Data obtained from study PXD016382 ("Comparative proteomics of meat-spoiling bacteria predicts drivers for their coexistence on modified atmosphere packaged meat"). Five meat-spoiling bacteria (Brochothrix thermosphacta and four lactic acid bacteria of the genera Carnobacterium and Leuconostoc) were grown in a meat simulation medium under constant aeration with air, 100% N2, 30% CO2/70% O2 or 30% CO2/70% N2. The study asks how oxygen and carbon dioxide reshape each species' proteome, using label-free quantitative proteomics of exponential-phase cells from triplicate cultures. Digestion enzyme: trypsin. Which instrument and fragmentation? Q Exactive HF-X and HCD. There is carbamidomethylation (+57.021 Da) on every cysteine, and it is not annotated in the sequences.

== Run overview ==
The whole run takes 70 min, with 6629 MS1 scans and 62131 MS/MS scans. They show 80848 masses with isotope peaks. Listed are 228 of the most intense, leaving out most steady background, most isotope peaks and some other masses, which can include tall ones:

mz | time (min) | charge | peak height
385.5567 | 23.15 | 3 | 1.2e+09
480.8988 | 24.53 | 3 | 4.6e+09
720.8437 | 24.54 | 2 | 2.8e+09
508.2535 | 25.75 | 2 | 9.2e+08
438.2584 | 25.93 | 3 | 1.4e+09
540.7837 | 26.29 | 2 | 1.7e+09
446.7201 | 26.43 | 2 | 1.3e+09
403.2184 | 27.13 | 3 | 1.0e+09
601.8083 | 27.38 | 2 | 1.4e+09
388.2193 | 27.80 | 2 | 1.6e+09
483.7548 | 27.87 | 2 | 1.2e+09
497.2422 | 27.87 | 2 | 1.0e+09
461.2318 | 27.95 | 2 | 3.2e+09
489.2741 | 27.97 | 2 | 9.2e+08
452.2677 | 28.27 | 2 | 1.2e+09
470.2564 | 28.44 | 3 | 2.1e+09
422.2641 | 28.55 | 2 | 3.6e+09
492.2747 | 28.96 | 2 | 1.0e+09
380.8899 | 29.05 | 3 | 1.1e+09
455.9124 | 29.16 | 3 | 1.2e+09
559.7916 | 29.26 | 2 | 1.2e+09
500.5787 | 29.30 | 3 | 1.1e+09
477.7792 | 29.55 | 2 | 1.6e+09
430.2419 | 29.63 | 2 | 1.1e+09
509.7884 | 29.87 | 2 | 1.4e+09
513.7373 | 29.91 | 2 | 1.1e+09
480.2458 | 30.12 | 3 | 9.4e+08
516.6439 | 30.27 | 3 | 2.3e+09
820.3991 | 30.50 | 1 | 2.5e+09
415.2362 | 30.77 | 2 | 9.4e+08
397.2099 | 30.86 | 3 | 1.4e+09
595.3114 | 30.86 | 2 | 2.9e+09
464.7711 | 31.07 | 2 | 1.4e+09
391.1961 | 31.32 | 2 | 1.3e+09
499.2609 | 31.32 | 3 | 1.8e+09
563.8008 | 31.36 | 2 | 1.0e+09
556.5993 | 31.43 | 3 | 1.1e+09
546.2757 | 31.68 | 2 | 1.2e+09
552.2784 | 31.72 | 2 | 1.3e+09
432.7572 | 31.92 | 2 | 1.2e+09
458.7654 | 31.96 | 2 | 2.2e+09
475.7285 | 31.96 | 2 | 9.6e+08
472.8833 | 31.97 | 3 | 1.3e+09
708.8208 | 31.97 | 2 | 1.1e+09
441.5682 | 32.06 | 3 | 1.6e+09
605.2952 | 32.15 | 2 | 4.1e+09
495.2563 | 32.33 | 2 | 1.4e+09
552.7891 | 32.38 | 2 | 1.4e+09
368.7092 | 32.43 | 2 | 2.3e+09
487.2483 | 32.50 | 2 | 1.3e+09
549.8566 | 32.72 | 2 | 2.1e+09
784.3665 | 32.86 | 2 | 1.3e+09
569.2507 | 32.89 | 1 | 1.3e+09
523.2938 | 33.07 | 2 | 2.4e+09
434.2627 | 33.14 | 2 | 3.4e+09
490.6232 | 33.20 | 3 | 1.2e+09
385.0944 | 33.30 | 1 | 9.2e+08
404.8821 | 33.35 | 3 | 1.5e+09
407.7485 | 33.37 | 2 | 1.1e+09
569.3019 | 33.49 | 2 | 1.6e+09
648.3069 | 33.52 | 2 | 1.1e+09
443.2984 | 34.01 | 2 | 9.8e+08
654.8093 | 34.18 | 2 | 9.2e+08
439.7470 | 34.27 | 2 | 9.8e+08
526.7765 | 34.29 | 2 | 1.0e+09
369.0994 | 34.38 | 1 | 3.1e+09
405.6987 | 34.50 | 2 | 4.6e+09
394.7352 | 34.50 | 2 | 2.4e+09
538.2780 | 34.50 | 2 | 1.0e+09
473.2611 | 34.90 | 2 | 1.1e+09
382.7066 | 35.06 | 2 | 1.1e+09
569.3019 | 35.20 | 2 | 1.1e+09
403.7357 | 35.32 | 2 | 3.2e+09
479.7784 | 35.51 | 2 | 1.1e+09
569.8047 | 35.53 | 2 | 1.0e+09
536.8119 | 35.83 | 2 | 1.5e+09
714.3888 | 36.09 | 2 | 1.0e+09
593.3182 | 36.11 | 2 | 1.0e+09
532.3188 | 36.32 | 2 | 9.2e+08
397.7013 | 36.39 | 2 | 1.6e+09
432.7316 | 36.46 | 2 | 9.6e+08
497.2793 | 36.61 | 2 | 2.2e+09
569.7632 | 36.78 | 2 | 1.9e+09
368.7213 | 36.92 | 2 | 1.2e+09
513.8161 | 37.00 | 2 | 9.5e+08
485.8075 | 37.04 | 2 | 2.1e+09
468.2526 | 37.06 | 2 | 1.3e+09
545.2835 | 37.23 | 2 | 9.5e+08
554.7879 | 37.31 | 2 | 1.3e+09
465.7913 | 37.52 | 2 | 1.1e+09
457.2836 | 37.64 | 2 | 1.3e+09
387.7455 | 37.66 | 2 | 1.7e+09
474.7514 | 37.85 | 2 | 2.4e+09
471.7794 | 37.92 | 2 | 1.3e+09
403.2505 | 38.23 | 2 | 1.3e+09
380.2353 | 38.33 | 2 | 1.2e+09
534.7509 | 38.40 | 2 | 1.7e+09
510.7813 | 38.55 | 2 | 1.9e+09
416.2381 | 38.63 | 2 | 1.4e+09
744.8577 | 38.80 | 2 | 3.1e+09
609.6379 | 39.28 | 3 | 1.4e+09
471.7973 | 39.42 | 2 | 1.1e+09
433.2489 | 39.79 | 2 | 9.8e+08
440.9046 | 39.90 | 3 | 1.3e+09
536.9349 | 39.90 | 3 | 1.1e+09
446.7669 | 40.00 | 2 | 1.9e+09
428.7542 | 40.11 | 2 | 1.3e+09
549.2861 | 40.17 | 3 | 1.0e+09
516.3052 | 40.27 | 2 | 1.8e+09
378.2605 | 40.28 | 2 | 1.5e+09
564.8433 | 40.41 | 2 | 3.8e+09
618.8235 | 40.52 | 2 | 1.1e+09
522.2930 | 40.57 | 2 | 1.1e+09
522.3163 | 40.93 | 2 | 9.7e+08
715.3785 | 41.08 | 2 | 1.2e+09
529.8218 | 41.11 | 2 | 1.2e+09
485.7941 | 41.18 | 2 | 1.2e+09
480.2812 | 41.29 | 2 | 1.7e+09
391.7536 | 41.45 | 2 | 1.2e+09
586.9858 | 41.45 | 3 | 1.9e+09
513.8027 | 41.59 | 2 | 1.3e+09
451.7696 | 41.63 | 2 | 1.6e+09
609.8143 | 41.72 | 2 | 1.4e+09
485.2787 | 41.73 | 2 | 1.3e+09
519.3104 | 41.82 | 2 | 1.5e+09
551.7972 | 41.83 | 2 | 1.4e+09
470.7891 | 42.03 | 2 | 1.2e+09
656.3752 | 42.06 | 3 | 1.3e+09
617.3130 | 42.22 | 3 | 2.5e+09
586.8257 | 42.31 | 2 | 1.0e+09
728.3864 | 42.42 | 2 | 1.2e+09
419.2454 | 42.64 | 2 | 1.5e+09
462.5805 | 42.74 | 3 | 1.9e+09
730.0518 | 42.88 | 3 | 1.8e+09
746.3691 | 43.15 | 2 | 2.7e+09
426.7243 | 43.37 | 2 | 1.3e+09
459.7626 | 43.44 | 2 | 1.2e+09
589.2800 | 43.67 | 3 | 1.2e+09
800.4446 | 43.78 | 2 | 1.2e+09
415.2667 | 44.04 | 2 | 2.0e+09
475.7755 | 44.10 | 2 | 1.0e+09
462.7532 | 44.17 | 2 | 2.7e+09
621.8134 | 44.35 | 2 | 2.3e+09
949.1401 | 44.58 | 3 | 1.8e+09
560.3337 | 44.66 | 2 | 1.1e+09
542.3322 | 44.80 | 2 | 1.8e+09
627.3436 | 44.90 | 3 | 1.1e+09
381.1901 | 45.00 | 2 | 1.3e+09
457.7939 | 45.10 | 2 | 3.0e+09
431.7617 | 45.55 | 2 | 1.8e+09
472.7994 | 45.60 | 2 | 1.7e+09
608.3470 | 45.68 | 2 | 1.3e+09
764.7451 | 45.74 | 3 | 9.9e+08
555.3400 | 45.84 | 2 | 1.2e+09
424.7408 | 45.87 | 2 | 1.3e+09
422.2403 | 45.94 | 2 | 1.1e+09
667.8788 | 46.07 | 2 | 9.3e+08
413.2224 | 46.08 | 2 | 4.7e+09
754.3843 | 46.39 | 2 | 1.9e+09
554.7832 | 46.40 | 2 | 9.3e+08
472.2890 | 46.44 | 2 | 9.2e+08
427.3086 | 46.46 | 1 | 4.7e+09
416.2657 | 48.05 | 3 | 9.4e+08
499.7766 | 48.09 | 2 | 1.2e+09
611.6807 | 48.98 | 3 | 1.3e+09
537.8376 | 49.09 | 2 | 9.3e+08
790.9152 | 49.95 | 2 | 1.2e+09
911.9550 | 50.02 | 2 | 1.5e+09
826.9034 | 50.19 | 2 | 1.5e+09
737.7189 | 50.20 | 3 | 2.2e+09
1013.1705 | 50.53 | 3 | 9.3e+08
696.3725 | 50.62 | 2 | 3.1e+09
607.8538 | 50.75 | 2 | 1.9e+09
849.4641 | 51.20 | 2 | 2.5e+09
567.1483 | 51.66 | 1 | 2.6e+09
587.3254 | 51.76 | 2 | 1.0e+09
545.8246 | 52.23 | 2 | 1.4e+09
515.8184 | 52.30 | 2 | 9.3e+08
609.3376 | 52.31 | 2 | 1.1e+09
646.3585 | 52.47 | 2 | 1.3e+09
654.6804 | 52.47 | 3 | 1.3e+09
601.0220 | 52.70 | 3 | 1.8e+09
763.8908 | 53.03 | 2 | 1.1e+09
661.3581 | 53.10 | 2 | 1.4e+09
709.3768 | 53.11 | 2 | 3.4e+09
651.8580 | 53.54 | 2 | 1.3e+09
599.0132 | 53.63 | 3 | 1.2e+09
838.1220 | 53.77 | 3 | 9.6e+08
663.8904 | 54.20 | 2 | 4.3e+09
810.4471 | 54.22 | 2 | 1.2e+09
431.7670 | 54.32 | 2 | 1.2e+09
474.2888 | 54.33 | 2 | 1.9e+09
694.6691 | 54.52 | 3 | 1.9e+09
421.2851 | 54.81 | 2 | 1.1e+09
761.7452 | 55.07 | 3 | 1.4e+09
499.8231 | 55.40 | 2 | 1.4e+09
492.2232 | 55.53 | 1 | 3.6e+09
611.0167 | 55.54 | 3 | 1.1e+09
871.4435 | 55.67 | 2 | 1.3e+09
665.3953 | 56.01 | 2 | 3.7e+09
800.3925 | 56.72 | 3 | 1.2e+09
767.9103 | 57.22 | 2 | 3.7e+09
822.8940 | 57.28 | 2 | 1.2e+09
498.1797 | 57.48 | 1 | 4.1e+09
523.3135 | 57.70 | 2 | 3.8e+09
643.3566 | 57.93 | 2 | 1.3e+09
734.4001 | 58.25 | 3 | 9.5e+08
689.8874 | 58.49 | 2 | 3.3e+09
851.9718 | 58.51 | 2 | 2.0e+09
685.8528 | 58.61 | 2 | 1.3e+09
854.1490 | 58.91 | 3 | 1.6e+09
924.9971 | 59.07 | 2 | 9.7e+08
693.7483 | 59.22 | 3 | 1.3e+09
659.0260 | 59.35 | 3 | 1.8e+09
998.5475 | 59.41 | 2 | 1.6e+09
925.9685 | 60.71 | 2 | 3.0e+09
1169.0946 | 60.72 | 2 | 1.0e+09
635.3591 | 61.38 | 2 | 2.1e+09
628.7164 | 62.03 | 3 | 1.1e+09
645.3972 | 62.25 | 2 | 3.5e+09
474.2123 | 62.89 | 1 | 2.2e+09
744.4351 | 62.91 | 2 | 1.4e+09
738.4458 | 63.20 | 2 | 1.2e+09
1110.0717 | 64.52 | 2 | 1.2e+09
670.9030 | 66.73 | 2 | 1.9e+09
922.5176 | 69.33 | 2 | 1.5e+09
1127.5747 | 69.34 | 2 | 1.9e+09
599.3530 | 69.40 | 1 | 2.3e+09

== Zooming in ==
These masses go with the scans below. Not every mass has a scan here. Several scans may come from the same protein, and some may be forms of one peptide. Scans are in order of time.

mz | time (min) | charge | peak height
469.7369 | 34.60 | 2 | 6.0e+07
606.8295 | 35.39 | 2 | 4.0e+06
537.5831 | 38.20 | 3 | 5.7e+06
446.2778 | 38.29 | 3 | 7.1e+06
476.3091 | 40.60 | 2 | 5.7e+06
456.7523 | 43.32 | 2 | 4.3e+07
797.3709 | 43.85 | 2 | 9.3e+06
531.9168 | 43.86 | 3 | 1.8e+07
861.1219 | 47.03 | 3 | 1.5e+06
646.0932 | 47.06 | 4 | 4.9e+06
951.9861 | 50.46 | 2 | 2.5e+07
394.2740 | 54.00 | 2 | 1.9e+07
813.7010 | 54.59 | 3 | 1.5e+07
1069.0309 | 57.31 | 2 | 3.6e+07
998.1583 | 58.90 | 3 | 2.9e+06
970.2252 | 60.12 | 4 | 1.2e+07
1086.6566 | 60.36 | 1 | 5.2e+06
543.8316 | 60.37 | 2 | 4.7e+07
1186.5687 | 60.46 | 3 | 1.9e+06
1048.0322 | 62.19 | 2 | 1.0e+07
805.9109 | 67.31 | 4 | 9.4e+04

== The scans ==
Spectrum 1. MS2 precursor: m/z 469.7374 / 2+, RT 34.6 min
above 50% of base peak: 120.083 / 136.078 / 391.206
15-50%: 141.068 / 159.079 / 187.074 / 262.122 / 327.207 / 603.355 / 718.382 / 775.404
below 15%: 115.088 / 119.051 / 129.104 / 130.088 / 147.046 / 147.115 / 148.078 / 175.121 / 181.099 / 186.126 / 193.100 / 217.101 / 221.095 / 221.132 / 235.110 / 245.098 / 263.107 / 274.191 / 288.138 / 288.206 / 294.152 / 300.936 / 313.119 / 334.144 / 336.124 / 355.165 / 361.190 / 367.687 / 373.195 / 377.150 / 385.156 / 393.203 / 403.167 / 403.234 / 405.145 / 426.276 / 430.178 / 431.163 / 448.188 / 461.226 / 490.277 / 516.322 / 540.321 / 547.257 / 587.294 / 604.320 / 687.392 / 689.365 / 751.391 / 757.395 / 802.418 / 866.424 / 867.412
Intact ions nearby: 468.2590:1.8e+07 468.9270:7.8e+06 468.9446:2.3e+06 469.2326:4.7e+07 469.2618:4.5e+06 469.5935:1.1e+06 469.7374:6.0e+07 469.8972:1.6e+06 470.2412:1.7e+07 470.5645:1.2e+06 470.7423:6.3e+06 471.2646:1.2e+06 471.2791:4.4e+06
Peptide call: YGDSIEVR (very high, 99%)
From: Cof-type HAD-IIB family hydrolase (RAK27_17355, A0AAW9K3S6)
Peaks accounted for: {"136.08": "Y immonium", "175.12": "y1", "193.10": "a2", "221.10": "b2", "274.19": "y2", "336.12": "b3", "403.23": "y3", "405.15": "b4-H2O", "461.23": "prec-NH3++", "516.32": "y4", "603.36": "y5", "718.38": "y6", "757.40": "y7-H2O", "775.40": "y7"}
Likely interfering peptide: ADFNVPM(ox)K [z=2] - y1 147.12, b2 187.07, y2 294.15, b3 334.14, y3 391.21, b4 448.19, y4 490.28, b5 547.26, y5 604.32, y6 751.39, y7 866.42

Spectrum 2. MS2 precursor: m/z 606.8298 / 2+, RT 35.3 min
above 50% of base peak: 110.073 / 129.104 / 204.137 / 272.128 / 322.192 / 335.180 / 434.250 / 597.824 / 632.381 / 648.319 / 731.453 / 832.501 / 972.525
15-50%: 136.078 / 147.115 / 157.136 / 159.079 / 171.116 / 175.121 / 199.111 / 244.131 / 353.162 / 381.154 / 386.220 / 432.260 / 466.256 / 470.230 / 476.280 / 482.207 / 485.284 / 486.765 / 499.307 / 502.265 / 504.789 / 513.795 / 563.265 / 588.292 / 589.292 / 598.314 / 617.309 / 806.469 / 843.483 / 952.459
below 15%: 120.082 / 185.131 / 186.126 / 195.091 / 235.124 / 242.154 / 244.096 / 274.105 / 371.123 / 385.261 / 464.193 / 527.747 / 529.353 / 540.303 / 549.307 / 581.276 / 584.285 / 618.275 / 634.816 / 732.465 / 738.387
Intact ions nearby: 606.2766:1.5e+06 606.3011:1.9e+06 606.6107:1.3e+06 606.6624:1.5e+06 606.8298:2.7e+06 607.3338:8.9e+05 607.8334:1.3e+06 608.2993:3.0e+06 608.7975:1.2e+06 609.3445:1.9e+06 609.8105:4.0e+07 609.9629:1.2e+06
Peptide call: DAGHTVSIVTGR (very high, 99%)
From: Cof-type HAD-IIB family hydrolase (RAK27_17355, A0AAW9K3S6)
Peaks accounted for: {"110.07": "H immonium", "159.08": "a2", "175.12": "y1", "244.10": "b3", "353.16": "a4", "381.15": "b4", "432.26": "y4", "464.19": "b5-H2O", "476.28": "y9-H2O++", "482.21": "b5", "485.28": "y9++", "504.79": "y10-H2O++", "513.80": "y10++", "563.27": "b6-H2O", "581.28": "b6", "597.82": "prec-H2O++", "598.31": "prec-NH3++", "632.38": "y6", "731.45": "y7", "832.50": "y8"}

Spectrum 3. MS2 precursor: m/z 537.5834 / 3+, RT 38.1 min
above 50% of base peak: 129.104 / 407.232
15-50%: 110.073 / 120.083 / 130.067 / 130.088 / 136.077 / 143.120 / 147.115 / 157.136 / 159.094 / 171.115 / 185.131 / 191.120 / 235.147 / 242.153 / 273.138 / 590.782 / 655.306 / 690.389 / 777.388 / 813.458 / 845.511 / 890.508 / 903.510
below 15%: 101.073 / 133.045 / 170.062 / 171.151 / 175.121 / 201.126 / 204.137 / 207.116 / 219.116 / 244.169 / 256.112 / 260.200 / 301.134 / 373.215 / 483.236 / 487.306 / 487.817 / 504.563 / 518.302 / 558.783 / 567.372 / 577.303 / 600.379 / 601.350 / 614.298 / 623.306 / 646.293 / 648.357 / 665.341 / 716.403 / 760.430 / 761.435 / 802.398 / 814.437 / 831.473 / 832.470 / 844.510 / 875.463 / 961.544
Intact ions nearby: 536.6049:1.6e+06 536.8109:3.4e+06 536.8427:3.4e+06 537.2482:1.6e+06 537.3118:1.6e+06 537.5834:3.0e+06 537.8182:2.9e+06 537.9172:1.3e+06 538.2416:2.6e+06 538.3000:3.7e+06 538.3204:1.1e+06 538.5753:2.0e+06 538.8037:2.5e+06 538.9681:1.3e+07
Peptide call: NWESQYHM(ox)TLER as its M+1 isotope (high, 95%)
From: Cof-type HAD-IIB family hydrolase (RAK27_17355, A0AAW9K3S6)
Peaks accounted for: {"101.07": "Q immonium", "110.07": "H immonium", "136.08": "Y immonium", "159.09": "W immonium", "175.12": "y1", "273.14": "a2", "301.13": "b2", "483.24": "y7++", "518.30": "y4", "558.78": "y9-CH4SO++", "590.78": "y9++", "623.31": "y10-CH4SO++", "646.29": "y10-H2O++", "655.31": "y10++", "665.34": "y5", "802.40": "y6"}

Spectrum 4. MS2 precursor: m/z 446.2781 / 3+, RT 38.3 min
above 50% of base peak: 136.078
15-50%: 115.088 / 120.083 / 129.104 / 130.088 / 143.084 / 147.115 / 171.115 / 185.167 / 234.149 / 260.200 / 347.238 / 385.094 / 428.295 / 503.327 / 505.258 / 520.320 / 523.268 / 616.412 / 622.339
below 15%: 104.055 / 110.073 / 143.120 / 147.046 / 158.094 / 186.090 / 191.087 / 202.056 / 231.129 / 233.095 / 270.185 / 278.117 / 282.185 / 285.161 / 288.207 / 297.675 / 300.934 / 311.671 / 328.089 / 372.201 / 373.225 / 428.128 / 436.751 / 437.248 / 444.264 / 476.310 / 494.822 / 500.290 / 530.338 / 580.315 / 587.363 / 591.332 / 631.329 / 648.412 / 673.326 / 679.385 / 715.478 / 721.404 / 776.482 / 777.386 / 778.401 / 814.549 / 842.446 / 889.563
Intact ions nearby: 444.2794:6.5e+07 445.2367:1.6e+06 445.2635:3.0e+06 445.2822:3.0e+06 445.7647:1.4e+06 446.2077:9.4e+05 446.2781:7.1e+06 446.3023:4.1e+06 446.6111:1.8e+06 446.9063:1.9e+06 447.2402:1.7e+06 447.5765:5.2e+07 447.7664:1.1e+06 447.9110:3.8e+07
Peptide call: AADKHVVLGVLSK (very high, 99%)
From: KDGP aldolase family protein (RAK27_10195, A0AAW9K5T9)
Peaks accounted for: {"110.07": "H immonium", "115.09": "a2", "129.10": "y1-H2O", "130.09": "y1-NH3", "143.08": "b2", "147.12": "y1", "234.15": "y2", "270.19": "int VLG", "311.67": "b6++", "347.24": "y3", "428.30": "y4-H2O", "476.31": "y9++", "503.33": "y5", "505.26": "b5-H2O", "523.27": "b5", "616.41": "y6", "622.34": "b6", "715.48": "y7", "721.40": "b7", "814.55": "y8"}

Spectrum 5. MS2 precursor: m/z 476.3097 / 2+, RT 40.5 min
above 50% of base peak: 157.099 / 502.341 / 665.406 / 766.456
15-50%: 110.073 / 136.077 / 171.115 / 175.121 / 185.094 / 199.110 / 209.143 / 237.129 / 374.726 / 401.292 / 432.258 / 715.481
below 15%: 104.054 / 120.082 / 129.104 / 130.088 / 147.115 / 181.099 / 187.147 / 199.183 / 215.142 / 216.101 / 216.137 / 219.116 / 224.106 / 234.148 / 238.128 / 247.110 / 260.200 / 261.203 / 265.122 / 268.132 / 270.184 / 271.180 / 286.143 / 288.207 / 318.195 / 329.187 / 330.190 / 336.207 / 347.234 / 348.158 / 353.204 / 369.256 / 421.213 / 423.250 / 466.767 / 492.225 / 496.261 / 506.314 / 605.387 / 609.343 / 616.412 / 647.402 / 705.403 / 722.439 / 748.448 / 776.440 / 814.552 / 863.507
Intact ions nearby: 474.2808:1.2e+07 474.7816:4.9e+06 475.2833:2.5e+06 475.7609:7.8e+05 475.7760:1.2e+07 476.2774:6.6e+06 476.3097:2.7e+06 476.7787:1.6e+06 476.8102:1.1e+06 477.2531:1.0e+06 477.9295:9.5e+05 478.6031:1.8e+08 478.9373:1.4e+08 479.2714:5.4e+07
Compared with scan 4, this peptide measures about 385.21 Da lighter. Recurring here: that scan's y1, y2, y3, y6, y7 and y8.
Peptide call: HVVLGVLSK (very high, 99%)
From: KDGP aldolase family protein (RAK27_10195, A0AAW9K5T9)
Peaks accounted for: {"110.07": "H immonium", "129.10": "y1-H2O", "130.09": "y1-NH3", "147.12": "y1", "209.14": "a2", "215.14": "y4-NH3++", "216.14": "y2-H2O", "234.15": "y2", "318.20": "b3-H2O", "336.21": "b3", "347.23": "y3", "506.31": "b5", "605.39": "b6", "616.41": "y6", "715.48": "y7", "814.55": "y8"}
Likely interfering peptide: SPTYTLIR [z=2] - y1 175.12, b2 185.09, b3 286.14, y2 288.21, y3 401.29, y4 502.34, y5 665.41, y6 766.46, y7 863.51

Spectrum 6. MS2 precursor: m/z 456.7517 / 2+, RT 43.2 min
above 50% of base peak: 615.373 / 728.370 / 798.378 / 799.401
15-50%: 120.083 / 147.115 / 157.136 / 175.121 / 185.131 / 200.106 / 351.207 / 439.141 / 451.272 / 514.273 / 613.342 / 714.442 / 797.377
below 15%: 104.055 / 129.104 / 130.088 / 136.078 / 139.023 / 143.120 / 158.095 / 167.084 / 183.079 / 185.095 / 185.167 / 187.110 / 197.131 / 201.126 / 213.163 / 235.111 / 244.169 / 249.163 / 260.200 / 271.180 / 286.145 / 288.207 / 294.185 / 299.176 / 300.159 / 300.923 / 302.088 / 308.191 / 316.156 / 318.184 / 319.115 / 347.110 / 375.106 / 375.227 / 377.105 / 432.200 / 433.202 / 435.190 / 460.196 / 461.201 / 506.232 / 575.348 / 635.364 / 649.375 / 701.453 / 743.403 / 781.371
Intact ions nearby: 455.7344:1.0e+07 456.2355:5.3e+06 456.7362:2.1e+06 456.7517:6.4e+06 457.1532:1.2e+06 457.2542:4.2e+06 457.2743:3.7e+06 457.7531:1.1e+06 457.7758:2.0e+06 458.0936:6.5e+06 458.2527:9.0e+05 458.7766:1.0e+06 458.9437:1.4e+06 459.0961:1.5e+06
Peptide call: IADVYGFK (very high, 99%)
From: Cof-type HAD-IIB family hydrolase (RAK27_17355, A0AAW9K3S6)
Peaks accounted for: {"120.08": "F immonium", "129.10": "y1-H2O", "130.09": "y1-NH3", "136.08": "Y immonium", "147.12": "y1", "157.14": "a2", "185.13": "b2", "286.15": "int ADV", "294.19": "y2", "300.16": "b3", "351.21": "y3", "435.19": "int DVYG", "514.27": "y4", "613.34": "y5", "728.37": "y6", "799.40": "y7"}

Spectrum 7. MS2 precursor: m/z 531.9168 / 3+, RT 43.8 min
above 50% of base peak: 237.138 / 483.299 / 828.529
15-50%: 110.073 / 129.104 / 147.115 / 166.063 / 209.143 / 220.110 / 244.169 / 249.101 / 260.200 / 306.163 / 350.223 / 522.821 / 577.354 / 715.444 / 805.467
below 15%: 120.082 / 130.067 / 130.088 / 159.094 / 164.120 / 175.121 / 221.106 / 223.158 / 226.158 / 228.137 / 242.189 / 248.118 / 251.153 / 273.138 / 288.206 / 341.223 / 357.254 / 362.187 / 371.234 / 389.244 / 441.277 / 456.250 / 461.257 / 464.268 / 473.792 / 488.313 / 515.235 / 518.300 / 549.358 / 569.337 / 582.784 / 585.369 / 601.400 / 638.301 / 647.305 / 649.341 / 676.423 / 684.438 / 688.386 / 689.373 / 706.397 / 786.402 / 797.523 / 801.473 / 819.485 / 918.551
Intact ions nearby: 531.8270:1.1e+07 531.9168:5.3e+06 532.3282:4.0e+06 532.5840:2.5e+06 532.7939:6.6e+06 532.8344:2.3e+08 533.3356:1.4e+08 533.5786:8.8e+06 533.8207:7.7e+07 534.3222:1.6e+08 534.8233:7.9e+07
Peptide call: NWESQYHMTLER (high, 90%)
From: Cof-type HAD-IIB family hydrolase (RAK27_17355, A0AAW9K3S6)
Peaks accounted for: {"110.07": "H immonium", "159.09": "W immonium", "175.12": "y1", "273.14": "a2", "518.30": "y4", "582.78": "y9++", "638.30": "y10-H2O++", "647.31": "y10++", "649.34": "y5", "786.40": "y6"}
Likely interfering peptide: VHINIVEIK [z=2] - y1 147.12, b2 237.14, y2 260.20, b3 350.22, y3 389.24, b4 464.27, y4 488.31, b5 577.35, y5 601.40, b6 676.42, y6 715.44, b7 805.47, y7 828.53, b8 918.55

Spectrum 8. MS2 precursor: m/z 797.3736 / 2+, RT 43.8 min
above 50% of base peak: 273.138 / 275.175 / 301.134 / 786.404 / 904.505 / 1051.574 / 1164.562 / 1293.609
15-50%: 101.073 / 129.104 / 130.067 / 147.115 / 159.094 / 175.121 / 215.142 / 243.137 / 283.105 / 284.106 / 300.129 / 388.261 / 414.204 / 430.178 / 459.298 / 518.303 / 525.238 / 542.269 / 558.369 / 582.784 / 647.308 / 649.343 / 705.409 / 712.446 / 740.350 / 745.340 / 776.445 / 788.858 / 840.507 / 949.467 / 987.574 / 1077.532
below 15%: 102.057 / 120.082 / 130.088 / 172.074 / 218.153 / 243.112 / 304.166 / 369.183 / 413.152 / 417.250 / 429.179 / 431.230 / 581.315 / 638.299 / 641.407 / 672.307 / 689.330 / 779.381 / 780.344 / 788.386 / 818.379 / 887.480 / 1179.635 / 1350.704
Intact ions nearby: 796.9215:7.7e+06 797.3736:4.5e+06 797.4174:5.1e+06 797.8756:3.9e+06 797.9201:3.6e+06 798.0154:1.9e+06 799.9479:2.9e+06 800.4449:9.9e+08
Same neutral mass as scan 7, in a different charge state and at about the same time. Recurring here: that scan's y1, y4, y5, y6, y9++ and y10++.
Peptide call: NWESQYHMTLER (very high, 99%)
From: Cof-type HAD-IIB family hydrolase (RAK27_17355, A0AAW9K3S6)
Peaks accounted for: {"101.07": "Q immonium", "102.06": "E immonium", "159.09": "W immonium", "175.12": "y1", "215.14": "int TL", "273.14": "a2", "284.11": "b2-NH3", "301.13": "b2", "304.17": "y2", "413.15": "b3-NH3", "417.25": "y3", "430.18": "b3", "518.30": "y4", "582.78": "y9++", "638.30": "y10-H2O++", "647.31": "y10++", "649.34": "y5", "740.35": "y11++", "786.40": "y6", "788.86": "prec-NH3++", "949.47": "y7", "1077.53": "y8", "1164.56": "y9", "1293.61": "y10"}
Likely interfering peptide: LEGNQFQAM(ox)VAIGAK [z=2] - y1 147.12, y2 218.15, b2 243.14, y3 275.18, y4 388.26, b4 414.20, y5 459.30, b5 542.27, y6 558.37, b6 689.33, y7 705.41, y8 776.45, y9 904.51, y10 1051.57, y11 1179.64, y13 1350.70

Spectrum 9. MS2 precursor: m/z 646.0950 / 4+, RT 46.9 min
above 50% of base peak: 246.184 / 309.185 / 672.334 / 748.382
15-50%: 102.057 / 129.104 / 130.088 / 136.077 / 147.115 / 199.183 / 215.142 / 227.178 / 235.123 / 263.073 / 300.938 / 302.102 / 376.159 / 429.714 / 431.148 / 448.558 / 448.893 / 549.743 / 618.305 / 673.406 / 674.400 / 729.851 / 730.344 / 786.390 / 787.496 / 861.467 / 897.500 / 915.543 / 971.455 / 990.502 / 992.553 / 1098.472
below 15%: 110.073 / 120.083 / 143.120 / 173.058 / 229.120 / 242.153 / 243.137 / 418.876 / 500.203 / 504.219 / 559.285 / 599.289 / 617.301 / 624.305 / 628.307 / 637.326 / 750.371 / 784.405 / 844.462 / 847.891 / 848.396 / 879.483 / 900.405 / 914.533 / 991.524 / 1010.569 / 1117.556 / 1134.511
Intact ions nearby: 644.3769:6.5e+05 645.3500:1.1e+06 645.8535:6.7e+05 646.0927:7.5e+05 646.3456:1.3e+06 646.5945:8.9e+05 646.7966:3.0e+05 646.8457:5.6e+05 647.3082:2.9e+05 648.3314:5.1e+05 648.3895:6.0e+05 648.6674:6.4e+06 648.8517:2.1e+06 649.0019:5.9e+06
Peptide call: IIPHVYSSIIDPETGDTRPEDVK (high, 90%)
From: KDGP aldolase family protein (RAK27_10195, A0AAW9K5T9)
Peaks accounted for: {"102.06": "E immonium", "110.07": "H immonium", "129.10": "y1-H2O", "130.09": "y1-NH3", "136.08": "Y immonium", "147.12": "y1", "199.18": "a2", "227.18": "b2", "246.18": "y2", "448.56": "y12+++", "448.89": "y12+++ iso1", "500.20": "int PETGD", "559.29": "y10++", "672.33": "y12++", "729.85": "y13++", "786.39": "y14++", "844.46": "y7", "879.48": "b8-H2O", "897.50": "b8", "1117.56": "y10"}

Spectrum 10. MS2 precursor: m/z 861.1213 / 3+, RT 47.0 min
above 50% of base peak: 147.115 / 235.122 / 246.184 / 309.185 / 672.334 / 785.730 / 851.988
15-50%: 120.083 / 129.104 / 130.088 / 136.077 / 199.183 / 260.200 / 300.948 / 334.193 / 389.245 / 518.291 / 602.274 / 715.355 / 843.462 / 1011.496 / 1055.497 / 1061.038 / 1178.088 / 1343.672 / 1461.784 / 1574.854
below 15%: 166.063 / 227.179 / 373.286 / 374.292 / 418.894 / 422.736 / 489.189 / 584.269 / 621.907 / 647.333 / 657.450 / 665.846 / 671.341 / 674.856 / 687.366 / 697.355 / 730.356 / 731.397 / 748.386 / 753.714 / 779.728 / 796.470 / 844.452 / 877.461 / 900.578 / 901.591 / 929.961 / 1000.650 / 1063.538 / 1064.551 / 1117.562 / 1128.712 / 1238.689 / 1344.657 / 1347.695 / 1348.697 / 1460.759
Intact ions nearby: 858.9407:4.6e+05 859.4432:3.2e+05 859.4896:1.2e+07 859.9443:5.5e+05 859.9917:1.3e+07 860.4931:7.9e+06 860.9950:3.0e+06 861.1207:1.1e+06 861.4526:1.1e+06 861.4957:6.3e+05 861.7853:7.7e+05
Same neutral mass as scan 9, in a different charge state and at about the same time. The peaks in common include scan 9's b2, y1, y2, y7, y10 and y12++.
Peptide call: IIPHVYSSIIDPETGDTRPEDVK (high, 90%)
From: KDGP aldolase family protein (RAK27_10195, A0AAW9K5T9)
Peaks accounted for: {"129.10": "y1-H2O", "130.09": "y1-NH3", "136.08": "Y immonium", "147.12": "y1", "199.18": "a2", "227.18": "b2", "246.18": "y2", "334.19": "int PHV", "422.74": "y7++", "672.33": "y12++", "785.73": "y21+++", "844.45": "y7", "877.46": "y16-H2O++", "929.96": "y17++", "1011.50": "y18++", "1061.04": "y19++", "1117.56": "y10", "1178.09": "y21++", "1238.69": "b11", "1343.67": "y12"}

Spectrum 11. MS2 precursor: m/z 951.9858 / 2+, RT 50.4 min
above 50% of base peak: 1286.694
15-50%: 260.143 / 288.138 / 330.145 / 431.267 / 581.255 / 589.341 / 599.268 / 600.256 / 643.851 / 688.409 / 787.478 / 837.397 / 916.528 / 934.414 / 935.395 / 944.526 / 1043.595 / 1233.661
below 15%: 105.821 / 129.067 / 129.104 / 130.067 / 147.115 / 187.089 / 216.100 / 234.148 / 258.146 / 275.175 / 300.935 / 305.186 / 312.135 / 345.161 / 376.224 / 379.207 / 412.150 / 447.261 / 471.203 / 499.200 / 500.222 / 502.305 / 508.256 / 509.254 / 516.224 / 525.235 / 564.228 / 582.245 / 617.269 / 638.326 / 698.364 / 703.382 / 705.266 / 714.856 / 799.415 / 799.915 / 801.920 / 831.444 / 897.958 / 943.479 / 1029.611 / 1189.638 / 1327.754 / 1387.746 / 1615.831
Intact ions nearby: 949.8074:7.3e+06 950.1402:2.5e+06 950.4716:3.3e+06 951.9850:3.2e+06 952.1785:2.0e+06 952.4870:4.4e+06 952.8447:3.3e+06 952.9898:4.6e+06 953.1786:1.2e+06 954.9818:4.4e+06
Peptide call: TWGGNTPCLEVVSAGVQK (very high, 99%)
From: Cof-type HAD-IIB family hydrolase (RAK27_17355, A0AAW9K3S6)
Peaks accounted for: {"129.07": "int AG", "129.10": "y1-H2O", "147.12": "y1", "216.10": "int NT", "258.15": "y2-NH3", "260.14": "a2", "275.18": "y2", "288.14": "b2", "330.15": "int GGNT", "345.16": "b3", "431.27": "y4", "499.20": "b5-NH3", "500.22": "int PCLE", "502.31": "y5", "516.22": "b5", "589.34": "y6", "599.27": "b6-H2O", "643.85": "y12++", "688.41": "y7", "698.36": "int PCLEVV", "787.48": "y8", "799.42": "y16-H2O++", "799.92": "y16-H2O++ iso1", "916.53": "y9", "943.48": "prec-NH3++", "1029.61": "y10", "1189.64": "y11", "1286.69": "y12", "1387.75": "y13", "1615.83": "y16"}

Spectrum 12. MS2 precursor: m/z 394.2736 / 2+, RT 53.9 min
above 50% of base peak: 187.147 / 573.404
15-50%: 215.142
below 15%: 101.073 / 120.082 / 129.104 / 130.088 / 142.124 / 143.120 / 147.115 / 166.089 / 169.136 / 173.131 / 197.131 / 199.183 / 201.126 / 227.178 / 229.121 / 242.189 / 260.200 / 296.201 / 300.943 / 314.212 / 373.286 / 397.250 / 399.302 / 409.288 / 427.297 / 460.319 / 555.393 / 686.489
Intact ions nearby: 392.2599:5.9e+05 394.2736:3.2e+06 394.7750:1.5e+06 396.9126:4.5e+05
Peptide call: TLLSLIK (very high, 99%)
From: KDGP aldolase family protein (RAK27_10195, A0AAW9K5T9)
Peaks accounted for: {"129.10": "y1-H2O", "130.09": "y1-NH3", "147.12": "y1", "173.13": "int LS-CO", "187.15": "a2", "197.13": "b2-H2O", "199.18": "int LL-CO", "201.13": "int LS", "215.14": "b2", "227.18": "int LL", "242.19": "y2-H2O", "260.20": "y2", "296.20": "int LLS-H2O", "314.21": "int LLS", "373.29": "y3", "397.25": "b4-H2O", "427.30": "int LLSL", "460.32": "y4", "555.39": "y5-H2O", "573.40": "y5", "686.49": "y6"}

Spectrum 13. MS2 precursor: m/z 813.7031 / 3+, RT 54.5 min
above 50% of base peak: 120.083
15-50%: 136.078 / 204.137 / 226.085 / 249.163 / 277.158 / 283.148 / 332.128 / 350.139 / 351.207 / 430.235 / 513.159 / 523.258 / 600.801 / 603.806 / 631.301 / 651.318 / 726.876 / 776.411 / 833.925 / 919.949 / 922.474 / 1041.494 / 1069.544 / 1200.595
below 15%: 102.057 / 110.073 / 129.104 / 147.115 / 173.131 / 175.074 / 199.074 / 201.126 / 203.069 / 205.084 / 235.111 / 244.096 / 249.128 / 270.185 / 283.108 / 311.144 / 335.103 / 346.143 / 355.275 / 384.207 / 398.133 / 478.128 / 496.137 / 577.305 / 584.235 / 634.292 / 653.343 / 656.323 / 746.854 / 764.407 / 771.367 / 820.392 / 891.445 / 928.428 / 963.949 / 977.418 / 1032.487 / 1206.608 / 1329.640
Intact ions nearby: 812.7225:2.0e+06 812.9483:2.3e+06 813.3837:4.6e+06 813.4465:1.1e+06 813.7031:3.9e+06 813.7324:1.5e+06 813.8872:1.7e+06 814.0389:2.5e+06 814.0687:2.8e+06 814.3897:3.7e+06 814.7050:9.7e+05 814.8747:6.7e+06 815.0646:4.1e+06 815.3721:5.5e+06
Peptide call: DSFYADTFYEPNQHFFPEGK (very high, 99%)
From: Cof-type HAD-IIB family hydrolase (RAK27_17355, A0AAW9K3S6)
Peaks accounted for: {"102.06": "E immonium", "110.07": "H immonium", "120.08": "F immonium", "129.10": "y1-H2O", "136.08": "Y immonium", "147.12": "y1", "175.07": "a2", "203.07": "b2", "204.14": "y2", "332.13": "b3-H2O", "350.14": "b3", "430.24": "y4", "577.31": "y5", "600.80": "y10++", "656.32": "y11-H2O++", "746.85": "y12++", "771.37": "int PNQHFF", "820.39": "y13++", "928.43": "y15++", "963.95": "y16++", "1200.60": "y10", "1329.64": "y11"}

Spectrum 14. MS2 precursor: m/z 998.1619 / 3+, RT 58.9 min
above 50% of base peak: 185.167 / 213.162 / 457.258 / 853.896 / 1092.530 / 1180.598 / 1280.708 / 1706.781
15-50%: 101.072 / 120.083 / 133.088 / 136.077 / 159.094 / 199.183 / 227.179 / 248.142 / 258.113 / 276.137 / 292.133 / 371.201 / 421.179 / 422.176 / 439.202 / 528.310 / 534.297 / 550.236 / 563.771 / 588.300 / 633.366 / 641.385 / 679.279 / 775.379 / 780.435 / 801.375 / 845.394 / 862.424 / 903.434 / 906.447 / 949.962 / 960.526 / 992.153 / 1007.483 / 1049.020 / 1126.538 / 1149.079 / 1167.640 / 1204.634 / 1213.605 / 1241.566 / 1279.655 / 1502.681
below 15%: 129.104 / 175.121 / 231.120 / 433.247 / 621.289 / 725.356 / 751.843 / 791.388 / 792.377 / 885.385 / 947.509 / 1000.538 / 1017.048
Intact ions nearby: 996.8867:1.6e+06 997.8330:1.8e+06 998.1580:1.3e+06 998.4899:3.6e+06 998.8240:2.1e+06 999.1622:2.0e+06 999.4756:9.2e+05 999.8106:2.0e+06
Peptide call: QFYQELGLDSPIVNFN(deam)GALCHMPANR (high, 90%)
From: Cof-type HAD-IIB family hydrolase (RAK27_17355, A0AAW9K3S6)
Peaks accounted for: {"101.07": "a1", "120.08": "F immonium", "136.08": "Y immonium", "175.12": "y1", "185.17": "int IV-CO", "213.16": "int IV", "248.14": "a2", "258.11": "int QE", "276.14": "b2", "292.13": "int YQ", "421.18": "int YQE", "422.18": "b3-NH3", "439.20": "b3", "457.26": "y4", "550.24": "b4-NH3", "563.77": "y10++", "588.30": "y5", "621.29": "y11++", "679.28": "b5-NH3", "725.36": "y6", "751.84": "y13++", "791.39": "b6-H2O", "801.38": "y14++", "885.39": "y7", "906.45": "y16++", "949.96": "y17++", "992.15": "prec-H2O+++", "1007.48": "y18++", "1092.53": "y20++", "1126.54": "y10", "1149.08": "y21++", "1213.61": "y22++", "1241.57": "y11", "1502.68": "y13"}

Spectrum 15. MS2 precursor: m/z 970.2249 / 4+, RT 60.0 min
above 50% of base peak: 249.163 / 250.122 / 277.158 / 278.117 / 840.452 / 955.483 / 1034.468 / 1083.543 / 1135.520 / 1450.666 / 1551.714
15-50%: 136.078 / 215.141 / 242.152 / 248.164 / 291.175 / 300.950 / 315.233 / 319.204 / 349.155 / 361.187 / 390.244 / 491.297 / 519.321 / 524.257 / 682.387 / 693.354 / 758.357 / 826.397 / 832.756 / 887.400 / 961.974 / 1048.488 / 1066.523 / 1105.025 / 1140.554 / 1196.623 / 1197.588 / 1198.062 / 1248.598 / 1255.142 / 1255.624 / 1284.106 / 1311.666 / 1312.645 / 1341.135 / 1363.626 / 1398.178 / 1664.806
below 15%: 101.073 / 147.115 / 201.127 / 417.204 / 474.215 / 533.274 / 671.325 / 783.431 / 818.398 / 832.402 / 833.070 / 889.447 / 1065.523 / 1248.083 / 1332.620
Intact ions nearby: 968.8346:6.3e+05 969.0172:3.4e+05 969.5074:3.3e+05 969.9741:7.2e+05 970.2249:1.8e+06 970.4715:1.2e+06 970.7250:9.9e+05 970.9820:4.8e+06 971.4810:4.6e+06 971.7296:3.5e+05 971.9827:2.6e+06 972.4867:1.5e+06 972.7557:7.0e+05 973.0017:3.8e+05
Peptide call: no peptide assigned

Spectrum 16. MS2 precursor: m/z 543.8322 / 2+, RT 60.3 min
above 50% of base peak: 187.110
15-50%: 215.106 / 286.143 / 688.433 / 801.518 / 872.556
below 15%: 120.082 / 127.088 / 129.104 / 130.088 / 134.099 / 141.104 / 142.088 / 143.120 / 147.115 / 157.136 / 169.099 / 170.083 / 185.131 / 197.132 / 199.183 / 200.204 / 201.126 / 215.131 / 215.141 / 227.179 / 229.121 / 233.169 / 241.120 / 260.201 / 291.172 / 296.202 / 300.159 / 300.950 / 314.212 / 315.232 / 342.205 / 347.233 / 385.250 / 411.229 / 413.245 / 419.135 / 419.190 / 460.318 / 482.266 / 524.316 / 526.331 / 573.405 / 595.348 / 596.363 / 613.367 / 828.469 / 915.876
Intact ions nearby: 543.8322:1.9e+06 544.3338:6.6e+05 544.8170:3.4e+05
Peptide call: DVALDILSLK (very high, 99%)
From: Cof-type HAD-IIB family hydrolase (RAK27_17355, A0AAW9K3S6)
Peaks accounted for: {"129.10": "y1-H2O", "130.09": "y1-NH3", "147.12": "y1", "157.14": "int AL-CO", "185.13": "int AL", "187.11": "a2", "199.18": "int IL-CO", "201.13": "int LS", "215.11": "b2", "227.18": "int IL", "229.12": "int LD", "260.20": "y2", "286.14": "b3", "296.20": "int ILS-H2O", "300.16": "int ALD", "314.21": "int ILS", "342.21": "int LDI", "347.23": "y3", "413.25": "int ALDI", "460.32": "y4", "573.41": "y5", "688.43": "y6", "801.52": "y7", "872.56": "y8"}

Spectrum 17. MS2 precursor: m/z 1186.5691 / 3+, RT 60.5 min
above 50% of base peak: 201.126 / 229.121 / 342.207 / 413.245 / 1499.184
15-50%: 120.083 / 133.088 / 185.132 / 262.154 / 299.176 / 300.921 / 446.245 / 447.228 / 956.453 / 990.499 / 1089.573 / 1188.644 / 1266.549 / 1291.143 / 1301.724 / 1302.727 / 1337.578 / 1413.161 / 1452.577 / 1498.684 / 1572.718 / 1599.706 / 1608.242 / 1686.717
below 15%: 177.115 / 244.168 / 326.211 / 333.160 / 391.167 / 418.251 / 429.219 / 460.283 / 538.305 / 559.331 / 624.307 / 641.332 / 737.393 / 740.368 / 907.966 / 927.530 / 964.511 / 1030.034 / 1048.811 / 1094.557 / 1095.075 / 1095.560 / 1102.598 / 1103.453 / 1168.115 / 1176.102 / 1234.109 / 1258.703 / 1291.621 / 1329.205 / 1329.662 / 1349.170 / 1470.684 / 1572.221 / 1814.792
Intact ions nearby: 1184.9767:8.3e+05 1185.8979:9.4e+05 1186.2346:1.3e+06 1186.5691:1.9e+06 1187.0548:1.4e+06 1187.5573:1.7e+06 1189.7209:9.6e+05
Peptide call: DIIAFGDEDN(deam)DYEMIQYAGHGVVMQNGIEALK as its M+1 isotope (moderate, 65%) / DIIAFGDEDNDYEMIQYAGHGVVMQNGIEALK as its M+2 isotope (very low, 25%)
From: Cof-type HAD-IIB family hydrolase (RAK27_17355, A0AAW9K3S6)
Fragments explained for the first candidate: {"120.08": "F immonium", "185.13": "int IA", "201.13": "a2", "229.12": "b2", "342.21": "b3", "391.17": "int AFGD", "413.25": "b4", "460.28": "y4", "907.97": "y17++", "964.51": "y18++", "1030.03": "y19++", "1094.56": "y20++", "1102.60": "y10", "1176.10": "y21++", "1258.70": "y12", "1291.14": "y23++", "1413.16": "y25++", "1470.68": "y26++", "1499.18": "y27++", "1572.72": "y28++", "1599.71": "y29-NH3++", "1608.24": "y29++"}

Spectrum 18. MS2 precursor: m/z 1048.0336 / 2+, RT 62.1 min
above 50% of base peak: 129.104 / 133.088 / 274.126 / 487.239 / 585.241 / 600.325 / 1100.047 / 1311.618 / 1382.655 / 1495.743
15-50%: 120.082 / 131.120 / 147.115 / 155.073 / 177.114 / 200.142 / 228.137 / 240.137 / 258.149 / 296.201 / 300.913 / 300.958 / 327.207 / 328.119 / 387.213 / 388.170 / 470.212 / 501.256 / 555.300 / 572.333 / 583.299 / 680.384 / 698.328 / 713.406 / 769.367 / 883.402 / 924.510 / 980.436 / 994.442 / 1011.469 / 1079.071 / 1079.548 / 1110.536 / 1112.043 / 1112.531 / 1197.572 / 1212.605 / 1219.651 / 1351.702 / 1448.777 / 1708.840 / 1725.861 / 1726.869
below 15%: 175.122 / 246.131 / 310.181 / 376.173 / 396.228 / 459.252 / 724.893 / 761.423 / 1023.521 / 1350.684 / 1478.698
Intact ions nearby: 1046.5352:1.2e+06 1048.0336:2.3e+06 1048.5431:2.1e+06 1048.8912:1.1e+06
Peptide call: ICLNVLANSVQNAIDCYK (very high, 99%)
From: KDGP aldolase family protein (RAK27_10195, A0AAW9K5T9)
Peaks accounted for: {"129.10": "y1-H2O", "147.12": "y1", "200.14": "int LN-CO", "228.14": "int LN", "246.13": "a2", "274.13": "b2", "310.18": "y2", "327.21": "int LNV", "387.21": "b3", "388.17": "int CLN", "470.21": "y3", "487.24": "int CLNV", "501.26": "b4", "572.33": "a5", "583.30": "b5-NH3", "585.24": "y4", "600.33": "b5", "698.33": "y5", "713.41": "b6", "769.37": "y6", "883.40": "y7", "994.44": "y8-NH3", "1011.47": "y8", "1110.54": "y9", "1197.57": "y10", "1311.62": "y11", "1382.66": "y12", "1495.74": "y13", "1708.84": "y15"}

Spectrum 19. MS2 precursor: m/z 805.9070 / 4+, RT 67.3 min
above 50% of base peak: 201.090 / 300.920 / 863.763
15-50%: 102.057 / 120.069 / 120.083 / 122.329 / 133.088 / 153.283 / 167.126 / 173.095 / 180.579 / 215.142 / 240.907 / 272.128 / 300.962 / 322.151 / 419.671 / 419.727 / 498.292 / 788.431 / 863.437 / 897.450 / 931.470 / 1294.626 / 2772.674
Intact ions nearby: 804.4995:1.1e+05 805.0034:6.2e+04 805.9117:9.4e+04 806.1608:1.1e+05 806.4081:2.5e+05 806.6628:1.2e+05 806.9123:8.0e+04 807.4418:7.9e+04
Peptide call: unidentified

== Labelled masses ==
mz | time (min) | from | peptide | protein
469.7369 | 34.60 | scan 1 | YGDSIEVR | Cof-type HAD-IIB family hydrolase (A0AAW9K3S6)
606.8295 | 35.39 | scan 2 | DAGHTVSIVTGR | Cof-type HAD-IIB family hydrolase (A0AAW9K3S6)
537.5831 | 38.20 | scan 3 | NWESQYHM(ox)TLER as its M+1 isotope | Cof-type HAD-IIB family hydrolase (A0AAW9K3S6)
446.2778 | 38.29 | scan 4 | AADKHVVLGVLSK | KDGP aldolase family protein (A0AAW9K5T9)
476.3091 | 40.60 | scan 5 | HVVLGVLSK | KDGP aldolase family protein (A0AAW9K5T9)
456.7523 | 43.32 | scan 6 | IADVYGFK | Cof-type HAD-IIB family hydrolase (A0AAW9K3S6)
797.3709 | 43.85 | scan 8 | NWESQYHMTLER | Cof-type HAD-IIB family hydrolase (A0AAW9K3S6)
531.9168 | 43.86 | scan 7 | NWESQYHMTLER | Cof-type HAD-IIB family hydrolase (A0AAW9K3S6)
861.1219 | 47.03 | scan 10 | IIPHVYSSIIDPETGDTRPEDVK | KDGP aldolase family protein (A0AAW9K5T9)
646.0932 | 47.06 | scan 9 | IIPHVYSSIIDPETGDTRPEDVK | KDGP aldolase family protein (A0AAW9K5T9)
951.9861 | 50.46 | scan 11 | TWGGNTPCLEVVSAGVQK | Cof-type HAD-IIB family hydrolase (A0AAW9K3S6)
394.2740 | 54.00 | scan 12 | TLLSLIK | KDGP aldolase family protein (A0AAW9K5T9)
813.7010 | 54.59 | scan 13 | DSFYADTFYEPNQHFFPEGK | Cof-type HAD-IIB family hydrolase (A0AAW9K3S6)
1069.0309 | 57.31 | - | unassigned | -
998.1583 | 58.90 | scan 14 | QFYQELGLDSPIVNFN(deam)GALCHMPANR | Cof-type HAD-IIB family hydrolase (A0AAW9K3S6)
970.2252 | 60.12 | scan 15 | unassigned | -
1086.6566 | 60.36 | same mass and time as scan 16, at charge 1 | DVALDILSLK | Cof-type HAD-IIB family hydrolase (A0AAW9K3S6)
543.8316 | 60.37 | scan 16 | DVALDILSLK | Cof-type HAD-IIB family hydrolase (A0AAW9K3S6)
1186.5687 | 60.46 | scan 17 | DIIAFGDEDN(deam)DYEMIQYAGHGVVMQNGIEALK as its M+1 isotope (uncertain) | Cof-type HAD-IIB family hydrolase (A0AAW9K3S6)
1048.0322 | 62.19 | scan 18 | ICLNVLANSVQNAIDCYK | KDGP aldolase family protein (A0AAW9K5T9)
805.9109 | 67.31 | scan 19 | unassigned | -

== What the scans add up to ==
- Scans 1, 2, 3, 6, 7, 8, 11, 13, 14, 16 and 17: 9 peptides of Cof-type HAD-IIB family hydrolase (RAK27_17355, A0AAW9K3S6). These scans cover residues 34-45, 52-99, 113-132, 170-195, 202-209 and 212-243 of its 270 residues.
- Scans 4, 5, 9, 10, 12 and 18: 5 peptides of KDGP aldolase family protein (RAK27_10195, A0AAW9K5T9). These scans cover residues 12-42 and 213-242 of its 246 residues.